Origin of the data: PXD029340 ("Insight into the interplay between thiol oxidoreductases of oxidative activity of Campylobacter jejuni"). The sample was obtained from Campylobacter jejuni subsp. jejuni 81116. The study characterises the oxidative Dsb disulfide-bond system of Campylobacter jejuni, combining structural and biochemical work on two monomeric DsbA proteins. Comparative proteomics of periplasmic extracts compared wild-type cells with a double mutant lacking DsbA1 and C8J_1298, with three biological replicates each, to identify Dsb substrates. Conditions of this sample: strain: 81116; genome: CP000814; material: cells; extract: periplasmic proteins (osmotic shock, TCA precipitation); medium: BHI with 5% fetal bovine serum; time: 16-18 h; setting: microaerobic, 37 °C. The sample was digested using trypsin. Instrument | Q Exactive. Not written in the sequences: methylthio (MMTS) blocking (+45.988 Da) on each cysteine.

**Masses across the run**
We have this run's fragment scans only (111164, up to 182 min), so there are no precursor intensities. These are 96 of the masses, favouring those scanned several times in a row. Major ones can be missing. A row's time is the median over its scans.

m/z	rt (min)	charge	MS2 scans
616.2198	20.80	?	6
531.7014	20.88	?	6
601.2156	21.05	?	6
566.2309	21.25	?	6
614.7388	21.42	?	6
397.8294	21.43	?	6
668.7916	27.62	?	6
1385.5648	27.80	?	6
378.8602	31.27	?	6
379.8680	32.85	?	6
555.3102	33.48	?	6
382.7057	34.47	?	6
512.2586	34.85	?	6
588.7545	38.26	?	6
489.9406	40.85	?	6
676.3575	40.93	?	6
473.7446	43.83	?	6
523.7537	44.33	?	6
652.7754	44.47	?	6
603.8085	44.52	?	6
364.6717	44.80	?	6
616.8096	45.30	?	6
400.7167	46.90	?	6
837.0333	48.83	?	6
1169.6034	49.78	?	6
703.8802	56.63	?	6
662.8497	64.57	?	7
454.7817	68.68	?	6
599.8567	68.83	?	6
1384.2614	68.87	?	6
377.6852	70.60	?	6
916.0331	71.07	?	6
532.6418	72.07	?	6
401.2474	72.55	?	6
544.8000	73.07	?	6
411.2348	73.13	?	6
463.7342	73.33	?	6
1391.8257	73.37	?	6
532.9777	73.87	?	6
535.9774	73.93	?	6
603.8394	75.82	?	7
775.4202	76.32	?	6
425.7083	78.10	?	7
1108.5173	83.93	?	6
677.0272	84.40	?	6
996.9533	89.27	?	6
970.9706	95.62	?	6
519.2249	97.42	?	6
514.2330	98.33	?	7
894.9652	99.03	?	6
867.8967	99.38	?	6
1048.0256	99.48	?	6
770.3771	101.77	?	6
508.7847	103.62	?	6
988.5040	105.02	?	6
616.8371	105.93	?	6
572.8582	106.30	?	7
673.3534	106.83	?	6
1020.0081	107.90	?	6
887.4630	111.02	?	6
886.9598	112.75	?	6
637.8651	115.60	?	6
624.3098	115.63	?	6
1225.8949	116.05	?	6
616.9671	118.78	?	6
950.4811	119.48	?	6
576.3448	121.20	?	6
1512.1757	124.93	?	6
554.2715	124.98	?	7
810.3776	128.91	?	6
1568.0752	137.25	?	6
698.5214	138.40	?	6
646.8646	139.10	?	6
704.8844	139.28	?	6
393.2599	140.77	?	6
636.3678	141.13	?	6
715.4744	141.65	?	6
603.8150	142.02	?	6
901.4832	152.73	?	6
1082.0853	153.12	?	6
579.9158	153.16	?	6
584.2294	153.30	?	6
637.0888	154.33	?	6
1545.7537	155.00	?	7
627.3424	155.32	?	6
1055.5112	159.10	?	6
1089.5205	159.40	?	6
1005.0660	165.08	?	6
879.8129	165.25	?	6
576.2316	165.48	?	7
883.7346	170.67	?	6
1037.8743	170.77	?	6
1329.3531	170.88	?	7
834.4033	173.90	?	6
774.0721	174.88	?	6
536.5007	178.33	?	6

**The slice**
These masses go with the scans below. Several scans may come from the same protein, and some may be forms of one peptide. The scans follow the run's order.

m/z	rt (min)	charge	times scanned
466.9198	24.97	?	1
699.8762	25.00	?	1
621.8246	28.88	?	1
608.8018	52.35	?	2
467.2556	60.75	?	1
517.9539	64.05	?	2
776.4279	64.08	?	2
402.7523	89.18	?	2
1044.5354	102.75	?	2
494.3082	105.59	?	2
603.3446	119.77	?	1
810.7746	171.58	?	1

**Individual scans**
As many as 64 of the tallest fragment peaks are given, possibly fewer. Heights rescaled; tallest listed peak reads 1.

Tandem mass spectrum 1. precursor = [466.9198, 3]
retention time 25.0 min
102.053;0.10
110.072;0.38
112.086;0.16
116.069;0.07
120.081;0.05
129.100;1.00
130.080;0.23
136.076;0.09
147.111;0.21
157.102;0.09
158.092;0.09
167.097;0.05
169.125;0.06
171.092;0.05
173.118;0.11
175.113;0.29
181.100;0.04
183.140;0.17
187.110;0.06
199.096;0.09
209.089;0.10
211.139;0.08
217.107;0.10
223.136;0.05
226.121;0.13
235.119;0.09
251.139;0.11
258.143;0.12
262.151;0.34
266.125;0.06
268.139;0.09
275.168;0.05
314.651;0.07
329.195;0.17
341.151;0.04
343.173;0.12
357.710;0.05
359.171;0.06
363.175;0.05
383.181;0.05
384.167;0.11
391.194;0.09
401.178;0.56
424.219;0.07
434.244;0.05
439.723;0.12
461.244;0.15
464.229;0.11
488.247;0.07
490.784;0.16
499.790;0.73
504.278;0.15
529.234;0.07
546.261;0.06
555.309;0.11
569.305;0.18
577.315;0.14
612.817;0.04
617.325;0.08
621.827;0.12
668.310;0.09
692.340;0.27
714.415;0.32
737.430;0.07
Leading candidate: REDQRPIIESR, probability 99%
Protein: Putative methyltransferase (C6EQD3)
Explained peaks: 499.79 -> y8(2+), 401.18 -> b3, 262.15 -> y2, 714.42 -> y6, 569.31 -> b9(2+), 112.09 -> imm R-NH3, 490.78 -> y8-H2O(2+), 461.24 -> precursor-NH3(3+), 504.28 -> y4, 621.83 -> y10(2+), 343.17 -> b5(2+), 439.72 -> b7-NH3(2+), 102.05 -> imm E, 391.19 -> y3, 158.09 -> y1-NH3, 668.31 -> b5-NH3, 268.14 -> b2-H2O, 529.23 -> b4, 383.18 -> b6-NH3(2+), 357.71 -> y6(2+), 612.82 -> b10(2+)

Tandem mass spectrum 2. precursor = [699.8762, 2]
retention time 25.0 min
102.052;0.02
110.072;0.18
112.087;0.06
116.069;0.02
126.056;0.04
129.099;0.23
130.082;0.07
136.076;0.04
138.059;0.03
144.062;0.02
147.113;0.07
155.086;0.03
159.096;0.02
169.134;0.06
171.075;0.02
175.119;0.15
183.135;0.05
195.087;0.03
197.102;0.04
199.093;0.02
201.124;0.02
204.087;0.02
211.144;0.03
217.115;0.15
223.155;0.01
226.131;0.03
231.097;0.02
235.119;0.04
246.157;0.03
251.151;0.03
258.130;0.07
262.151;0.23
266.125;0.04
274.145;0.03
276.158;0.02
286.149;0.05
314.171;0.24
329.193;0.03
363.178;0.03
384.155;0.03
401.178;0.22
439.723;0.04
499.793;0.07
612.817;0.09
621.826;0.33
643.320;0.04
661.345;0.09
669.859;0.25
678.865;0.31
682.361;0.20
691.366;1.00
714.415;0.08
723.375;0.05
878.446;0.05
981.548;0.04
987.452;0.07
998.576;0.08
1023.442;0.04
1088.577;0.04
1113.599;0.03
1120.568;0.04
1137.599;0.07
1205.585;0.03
The same neutral mass as scan 1, at another charge and at about the same time. Shared peaks include that scan's b3, b10(2+), y2, y6, y8(2+) and y10(2+).
Leading candidate: REDQRPIIESR, probability 99%
Protein: Putative methyltransferase (C6EQD3)
Explained peaks: 691.37 -> precursor-NH3(2+), 621.83 -> y10(2+), 262.15 -> y2, 401.18 -> b3, 175.12 -> y1, 612.82 -> b10(2+), 714.42 -> y6, 998.58 -> y8, 499.79 -> y8(2+), 1137.60 -> b9, 112.09 -> imm R-NH3, 286.15 -> b2, 878.45 -> b7-NH3, 981.55 -> y8-NH3, 439.72 -> b7-NH3(2+), 1120.57 -> b9-NH3, 211.14 -> internal-PI, 1113.60 -> y9, 384.16 -> b3-NH3

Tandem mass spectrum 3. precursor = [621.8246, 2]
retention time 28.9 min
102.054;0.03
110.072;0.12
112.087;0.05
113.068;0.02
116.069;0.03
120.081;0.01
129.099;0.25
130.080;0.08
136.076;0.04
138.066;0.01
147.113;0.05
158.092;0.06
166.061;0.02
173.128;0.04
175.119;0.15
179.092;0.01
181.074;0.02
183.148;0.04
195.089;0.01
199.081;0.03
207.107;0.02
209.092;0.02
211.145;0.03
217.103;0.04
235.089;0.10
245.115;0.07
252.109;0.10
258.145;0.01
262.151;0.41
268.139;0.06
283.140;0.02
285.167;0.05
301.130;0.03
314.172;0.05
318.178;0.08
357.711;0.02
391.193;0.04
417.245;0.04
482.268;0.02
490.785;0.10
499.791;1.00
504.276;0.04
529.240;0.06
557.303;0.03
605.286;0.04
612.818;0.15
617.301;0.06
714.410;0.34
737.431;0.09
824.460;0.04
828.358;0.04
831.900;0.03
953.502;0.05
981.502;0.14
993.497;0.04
Relative to scan 1, this peptide measures about 156.10 Da lighter. The peaks in common include that scan's y2, y3, y4, y6, y6(2+) and y8(2+).
Leading candidate: EDQRPIIESR, probability 95%
Protein: Putative methyltransferase (C6EQD3)
Explained peaks: 499.79 -> y8(2+), 262.15 -> y2, 714.41 -> y6, 175.12 -> y1, 612.82 -> precursor-H2O(2+), 981.50 -> b8, 490.79 -> y8-H2O(2+), 529.24 -> b4, 158.09 -> y1-NH3, 285.17 -> internal-QR, 112.09 -> imm R-NH3, 953.50 -> a8, 183.15 -> internal-PI-CO, 504.28 -> y4, 391.19 -> y3, 557.30 -> y9(2+), 102.05 -> a1, 211.15 -> internal-PI, 357.71 -> y6(2+)

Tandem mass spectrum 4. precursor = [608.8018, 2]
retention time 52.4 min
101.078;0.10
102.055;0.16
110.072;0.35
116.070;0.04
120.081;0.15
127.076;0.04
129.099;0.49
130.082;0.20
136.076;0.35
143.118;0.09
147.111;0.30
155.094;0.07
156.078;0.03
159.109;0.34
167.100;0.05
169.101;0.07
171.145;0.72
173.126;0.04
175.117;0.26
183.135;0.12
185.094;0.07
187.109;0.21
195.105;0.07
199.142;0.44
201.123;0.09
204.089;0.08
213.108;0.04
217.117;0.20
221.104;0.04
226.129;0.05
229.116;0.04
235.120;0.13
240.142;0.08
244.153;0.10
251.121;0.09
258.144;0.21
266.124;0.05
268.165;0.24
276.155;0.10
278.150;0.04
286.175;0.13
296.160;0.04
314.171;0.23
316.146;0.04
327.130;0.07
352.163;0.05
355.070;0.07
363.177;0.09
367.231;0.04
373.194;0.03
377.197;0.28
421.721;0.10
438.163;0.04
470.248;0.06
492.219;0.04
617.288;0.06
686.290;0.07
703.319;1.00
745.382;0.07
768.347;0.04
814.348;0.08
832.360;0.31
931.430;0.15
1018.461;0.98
Leading candidate: VVSVEPNDAMR, probability 99%
Protein: Putative methyltransferase (C6EQD3)
Explained peaks: 703.32 -> y6, 1018.46 -> y9, 199.14 -> b2, 832.36 -> y7, 377.20 -> y3, 175.12 -> y1, 268.17 -> b3-H2O, 102.06 -> imm E, 931.43 -> y8, 286.18 -> b3, 814.35 -> y7-H2O, 327.13 -> internal-PND, 686.29 -> y6-NH3, 352.16 -> y6(2+), 367.23 -> b4-H2O, 492.22 -> y4

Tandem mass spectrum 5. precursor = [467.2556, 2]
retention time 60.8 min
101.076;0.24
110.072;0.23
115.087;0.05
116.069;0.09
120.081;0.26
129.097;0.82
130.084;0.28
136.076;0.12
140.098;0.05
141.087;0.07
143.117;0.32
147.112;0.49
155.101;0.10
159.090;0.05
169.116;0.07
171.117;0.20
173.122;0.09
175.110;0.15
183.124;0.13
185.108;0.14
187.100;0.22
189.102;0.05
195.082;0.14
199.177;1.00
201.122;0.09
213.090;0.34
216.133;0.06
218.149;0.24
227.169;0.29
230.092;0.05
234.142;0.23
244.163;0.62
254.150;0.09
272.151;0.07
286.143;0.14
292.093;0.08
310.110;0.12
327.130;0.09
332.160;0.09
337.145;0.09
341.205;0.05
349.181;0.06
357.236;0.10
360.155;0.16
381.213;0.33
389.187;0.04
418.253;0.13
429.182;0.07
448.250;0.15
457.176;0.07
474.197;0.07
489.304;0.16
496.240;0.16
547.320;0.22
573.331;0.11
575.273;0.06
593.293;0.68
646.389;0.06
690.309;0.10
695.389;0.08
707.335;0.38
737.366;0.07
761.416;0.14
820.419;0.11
Leading candidate: LLNPDFSK, probability 99%
Protein: Transketolase (tkt, A0A5T1CY64)
Explained peaks: 593.29 -> y5, 147.11 -> y1, 707.34 -> y6, 381.21 -> y3, 120.08 -> imm F, 234.14 -> y2, 360.16 -> internal-PDF, 496.24 -> y4, 820.42 -> y7, 690.31 -> y6-NH3, 327.13 -> internal-NPD, 474.20 -> internal-NPDF, 216.13 -> y2-H2O
Likely interfering peptide: GLDVVVSSR [z=2] - 349.18 -> y3, 448.25 -> y4, 547.32 -> y5, 646.39 -> y6, 761.42 -> y7

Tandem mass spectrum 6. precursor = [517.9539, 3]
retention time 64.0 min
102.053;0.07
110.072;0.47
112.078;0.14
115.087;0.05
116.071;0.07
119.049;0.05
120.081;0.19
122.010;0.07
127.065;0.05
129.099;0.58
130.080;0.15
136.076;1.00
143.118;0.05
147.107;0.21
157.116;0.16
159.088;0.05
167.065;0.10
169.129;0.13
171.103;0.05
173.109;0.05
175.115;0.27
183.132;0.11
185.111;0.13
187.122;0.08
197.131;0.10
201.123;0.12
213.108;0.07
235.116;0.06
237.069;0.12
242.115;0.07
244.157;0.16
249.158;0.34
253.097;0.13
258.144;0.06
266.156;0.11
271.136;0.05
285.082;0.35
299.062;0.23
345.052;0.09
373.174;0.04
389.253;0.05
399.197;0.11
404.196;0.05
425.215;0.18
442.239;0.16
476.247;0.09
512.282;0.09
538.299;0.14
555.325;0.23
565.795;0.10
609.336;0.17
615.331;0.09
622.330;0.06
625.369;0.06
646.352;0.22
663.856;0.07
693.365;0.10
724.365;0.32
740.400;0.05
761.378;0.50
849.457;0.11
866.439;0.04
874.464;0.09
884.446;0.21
Leading candidate: KAQNLLGSDLIDHK, probability 99%
Protein: Transketolase (tkt, A0A5T1CY64)
Explained peaks: 110.07 -> imm H, 555.33 -> b5, 884.45 -> y8, 425.22 -> b4-NH3, 442.24 -> b4, 538.30 -> b5-NH3, 399.20 -> y3, 512.28 -> y4, 213.11 -> b4-NH3(2+), 625.37 -> y5, 740.40 -> y6, 866.44 -> y8-H2O

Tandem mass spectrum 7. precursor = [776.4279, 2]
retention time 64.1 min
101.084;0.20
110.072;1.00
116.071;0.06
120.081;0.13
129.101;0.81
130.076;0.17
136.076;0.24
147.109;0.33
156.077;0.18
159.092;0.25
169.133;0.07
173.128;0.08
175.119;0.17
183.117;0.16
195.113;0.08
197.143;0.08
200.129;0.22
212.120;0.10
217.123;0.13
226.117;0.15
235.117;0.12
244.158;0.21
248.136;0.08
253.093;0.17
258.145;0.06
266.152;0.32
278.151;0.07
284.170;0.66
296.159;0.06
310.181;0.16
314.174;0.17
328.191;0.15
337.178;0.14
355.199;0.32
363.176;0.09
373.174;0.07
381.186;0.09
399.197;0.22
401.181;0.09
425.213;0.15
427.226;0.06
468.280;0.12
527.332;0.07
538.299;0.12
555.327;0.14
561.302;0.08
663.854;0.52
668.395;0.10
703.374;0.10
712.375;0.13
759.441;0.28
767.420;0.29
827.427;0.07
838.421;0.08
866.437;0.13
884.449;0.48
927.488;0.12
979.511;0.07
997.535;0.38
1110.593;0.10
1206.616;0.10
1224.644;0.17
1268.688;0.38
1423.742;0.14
The same neutral mass as scan 6, in a different charge state and at about the same time. Shared peaks include scan 6's b5, y3 and y8.
Leading candidate: KAQNLLGSDLIDHK, probability 99%
Protein: Transketolase (tkt, A0A5T1CY64)
Explained peaks: 110.07 -> imm H, 129.10 -> y1-H2O, 284.17 -> y2, 884.45 -> y8, 1268.69 -> b12, 997.54 -> y9, 767.42 -> precursor-H2O(2+), 399.20 -> y3, 1224.64 -> y11, 425.21 -> b4-NH3, 555.33 -> b5, 1423.74 -> y13, 712.38 -> y13(2+), 866.44 -> y8-H2O, 538.30 -> b5-NH3, 927.49 -> b9, 703.37 -> b13(2+), 381.19 -> y3-H2O, 527.33 -> a5, 373.17 -> internal-LGSD, 979.51 -> y9-H2O, 827.43 -> y7, 258.15 -> internal-LGS, 427.23 -> internal-AQNL

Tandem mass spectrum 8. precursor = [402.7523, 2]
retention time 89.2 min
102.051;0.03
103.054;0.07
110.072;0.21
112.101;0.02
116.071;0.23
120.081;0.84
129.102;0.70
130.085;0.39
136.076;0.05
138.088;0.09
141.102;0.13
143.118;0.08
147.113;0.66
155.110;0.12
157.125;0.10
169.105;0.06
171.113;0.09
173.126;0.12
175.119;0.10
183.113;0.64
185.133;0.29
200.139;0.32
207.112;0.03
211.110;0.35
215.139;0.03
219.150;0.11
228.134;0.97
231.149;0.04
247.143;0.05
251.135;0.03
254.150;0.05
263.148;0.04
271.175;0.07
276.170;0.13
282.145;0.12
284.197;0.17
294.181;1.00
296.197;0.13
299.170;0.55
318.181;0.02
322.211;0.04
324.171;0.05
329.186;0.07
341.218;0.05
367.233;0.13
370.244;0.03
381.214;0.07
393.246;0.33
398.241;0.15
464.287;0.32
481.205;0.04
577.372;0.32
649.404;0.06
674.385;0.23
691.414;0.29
Leading candidate: LNLAVFK, probability 99%
Protein: Bifunctional protein GlmU (glmU, A8FLN0)
Explained peaks: 294.18 -> y2, 228.13 -> b2, 120.08 -> imm F, 129.10 -> y1-H2O, 147.11 -> y1, 299.17 -> internal-NLA, 130.09 -> y1-NH3, 211.11 -> b2-NH3, 393.25 -> y3, 200.14 -> a2, 577.37 -> y5, 464.29 -> y4, 691.41 -> y6, 674.39 -> y6-NH3, 284.20 -> internal-LAV, 398.24 -> internal-NLAV, 276.17 -> y2-H2O, 219.15 -> internal-VF-CO, 171.11 -> internal-AV, 143.12 -> internal-AV-CO, 341.22 -> b3, 247.14 -> internal-VF, 318.18 -> internal-AVF

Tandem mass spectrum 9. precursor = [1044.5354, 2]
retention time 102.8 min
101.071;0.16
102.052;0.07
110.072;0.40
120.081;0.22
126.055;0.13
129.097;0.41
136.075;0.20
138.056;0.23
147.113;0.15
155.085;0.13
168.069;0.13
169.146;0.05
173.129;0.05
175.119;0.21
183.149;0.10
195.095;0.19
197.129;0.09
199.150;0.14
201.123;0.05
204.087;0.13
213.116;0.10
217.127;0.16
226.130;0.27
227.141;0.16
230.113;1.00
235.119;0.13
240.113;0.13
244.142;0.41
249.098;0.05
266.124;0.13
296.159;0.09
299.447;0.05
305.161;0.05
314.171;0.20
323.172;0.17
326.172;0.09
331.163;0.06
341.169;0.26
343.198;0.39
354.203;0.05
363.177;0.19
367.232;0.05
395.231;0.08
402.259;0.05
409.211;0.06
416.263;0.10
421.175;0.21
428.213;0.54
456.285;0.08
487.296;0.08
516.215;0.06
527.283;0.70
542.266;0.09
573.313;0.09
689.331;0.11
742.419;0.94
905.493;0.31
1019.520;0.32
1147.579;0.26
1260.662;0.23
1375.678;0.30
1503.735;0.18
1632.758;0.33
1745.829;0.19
Leading candidate: TQILEQDLQNYPGTAGALR, probability 99%
Protein: Bifunctional protein GlmU (glmU, A8FLN0)
Explained peaks: 230.11 -> b2, 742.42 -> y8, 343.20 -> b3, 1019.52 -> y10, 905.49 -> y9, 1375.68 -> y13, 1147.58 -> y11, 1260.66 -> y12, 175.12 -> y1, 136.08 -> imm Y, 1503.74 -> y14, 101.07 -> imm Q, 416.26 -> y4, 326.17 -> b3-NH3, 456.29 -> b4, 487.30 -> y5

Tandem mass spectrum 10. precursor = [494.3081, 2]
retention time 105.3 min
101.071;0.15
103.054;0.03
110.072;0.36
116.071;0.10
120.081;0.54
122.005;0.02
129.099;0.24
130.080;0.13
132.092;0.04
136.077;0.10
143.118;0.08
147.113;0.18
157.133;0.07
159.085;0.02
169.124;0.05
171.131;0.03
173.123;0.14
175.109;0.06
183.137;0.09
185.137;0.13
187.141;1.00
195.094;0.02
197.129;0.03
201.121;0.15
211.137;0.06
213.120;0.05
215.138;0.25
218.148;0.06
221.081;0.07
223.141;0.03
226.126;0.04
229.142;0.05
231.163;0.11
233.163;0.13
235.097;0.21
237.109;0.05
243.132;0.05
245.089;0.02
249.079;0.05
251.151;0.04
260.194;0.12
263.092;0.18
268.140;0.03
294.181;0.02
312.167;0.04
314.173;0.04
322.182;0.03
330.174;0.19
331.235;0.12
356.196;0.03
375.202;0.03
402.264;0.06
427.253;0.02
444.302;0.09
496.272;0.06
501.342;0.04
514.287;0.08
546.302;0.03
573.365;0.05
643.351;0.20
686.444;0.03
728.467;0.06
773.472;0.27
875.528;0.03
Leading candidate: TLSLELALK, probability 80%
Protein: DUF1090 domain-containing protein (GZ535_001705, A0A6C8BNA1), if the peptide is right
Explained peaks: 187.14 -> a2, 773.47 -> y7, 215.14 -> b2, 147.11 -> y1, 260.19 -> y2, 331.24 -> y3, 573.37 -> y5, 314.17 -> internal-ELA, 197.13 -> b2-H2O, 686.44 -> y6, 427.25 -> internal-LELA

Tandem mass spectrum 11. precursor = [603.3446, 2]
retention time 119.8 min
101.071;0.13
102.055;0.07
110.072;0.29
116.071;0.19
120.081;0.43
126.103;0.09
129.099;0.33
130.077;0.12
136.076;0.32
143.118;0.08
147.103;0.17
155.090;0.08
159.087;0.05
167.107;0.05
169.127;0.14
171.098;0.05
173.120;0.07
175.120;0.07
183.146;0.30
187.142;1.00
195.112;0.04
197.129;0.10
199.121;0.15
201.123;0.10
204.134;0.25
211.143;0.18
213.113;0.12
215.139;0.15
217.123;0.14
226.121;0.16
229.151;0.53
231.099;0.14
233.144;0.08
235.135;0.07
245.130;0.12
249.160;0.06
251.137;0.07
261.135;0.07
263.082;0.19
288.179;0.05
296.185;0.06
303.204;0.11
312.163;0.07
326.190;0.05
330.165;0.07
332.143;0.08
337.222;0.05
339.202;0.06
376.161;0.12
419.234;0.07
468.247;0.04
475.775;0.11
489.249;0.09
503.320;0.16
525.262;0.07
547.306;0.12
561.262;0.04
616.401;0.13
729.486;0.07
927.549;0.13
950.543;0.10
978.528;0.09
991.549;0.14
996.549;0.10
Leading candidate: TIDM(ox)LISLVGK, probability 99%
Protein: Putative methyltransferase (C6EQD3)
Explained peaks: 187.14 -> a2, 204.13 -> y2, 503.32 -> y5, 215.14 -> b2, 991.55 -> y9, 927.55 -> y9-CH4SO, 616.40 -> y6, 303.20 -> y3, 197.13 -> b2-H2O, 330.17 -> b3, 729.49 -> y7

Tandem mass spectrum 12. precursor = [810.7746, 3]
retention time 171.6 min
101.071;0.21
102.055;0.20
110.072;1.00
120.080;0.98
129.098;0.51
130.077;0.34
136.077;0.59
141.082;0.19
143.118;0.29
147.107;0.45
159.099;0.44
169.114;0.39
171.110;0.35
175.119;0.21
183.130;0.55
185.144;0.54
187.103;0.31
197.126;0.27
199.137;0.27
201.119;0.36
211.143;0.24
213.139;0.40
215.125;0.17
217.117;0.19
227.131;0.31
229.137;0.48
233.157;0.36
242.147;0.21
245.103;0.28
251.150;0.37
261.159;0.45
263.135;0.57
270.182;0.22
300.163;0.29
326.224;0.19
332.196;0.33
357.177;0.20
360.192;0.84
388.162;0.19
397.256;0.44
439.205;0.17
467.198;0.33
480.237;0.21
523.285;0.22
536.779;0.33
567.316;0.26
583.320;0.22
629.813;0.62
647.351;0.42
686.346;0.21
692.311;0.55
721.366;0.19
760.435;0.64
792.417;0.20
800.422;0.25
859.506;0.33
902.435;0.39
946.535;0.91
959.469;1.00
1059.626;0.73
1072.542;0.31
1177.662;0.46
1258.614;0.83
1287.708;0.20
Leading candidate: ANSGHPGAPLGLADILSVLSYHLK, probability 99%
Protein: Transketolase (tkt, A0A5T1CY64)
Explained peaks: 110.07 -> imm H, 959.47 -> b11, 946.54 -> y8, 1258.61 -> b14, 1059.63 -> y9, 760.44 -> y6, 629.81 -> b14(2+), 136.08 -> imm Y, 692.31 -> b8, 397.26 -> y3, 647.35 -> y5, 902.44 -> b10, 536.78 -> b12(2+), 859.51 -> y7, 467.20 -> b5, 1072.54 -> b12, 567.32 -> internal-PLGLAD, 686.35 -> b15(2+), 480.24 -> b11(2+), 357.18 -> internal-GLAD, 388.16 -> internal-SYH, 439.21 -> a5

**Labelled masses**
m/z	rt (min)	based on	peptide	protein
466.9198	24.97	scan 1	REDQRPIIESR	Putative methyltransferase (C6EQD3)
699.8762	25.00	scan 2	REDQRPIIESR	Putative methyltransferase (C6EQD3)
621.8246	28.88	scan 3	EDQRPIIESR	Putative methyltransferase (C6EQD3)
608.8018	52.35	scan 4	VVSVEPNDAMR	Putative methyltransferase (C6EQD3)
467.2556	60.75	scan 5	LLNPDFSK	tkt
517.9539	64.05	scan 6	KAQNLLGSDLIDHK	tkt
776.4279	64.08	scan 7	KAQNLLGSDLIDHK	tkt
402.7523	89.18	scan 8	LNLAVFK	glmU
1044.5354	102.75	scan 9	TQILEQDLQNYPGTAGALR	glmU
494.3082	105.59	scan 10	TLSLELALK (uncertain)	DUF1090 domain-containing protein (A0A6C8BNA1), if the peptide is right
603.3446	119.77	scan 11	TIDM(ox)LISLVGK	Putative methyltransferase (C6EQD3)
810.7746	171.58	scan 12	ANSGHPGAPLGLADILSVLSYHLK	tkt

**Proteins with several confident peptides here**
- Scans 1, 2, 3, 4 and 11: 4 peptides of Putative methyltransferase (C6EQD3). These scans cover residues 34-44, 70-80 and 174-184 of its 259 residues.
- Scans 5, 6, 7 and 12: 3 peptides of Transketolase (tkt, A0A5T1CY64). These scans cover residues 24-47, 132-145 and 320-327 of its 632 residues.
- Scans 8 and 9: 2 peptides of Bifunctional protein GlmU (glmU, A8FLN0). These scans cover residues 69-87 and 121-127 of its 429 residues.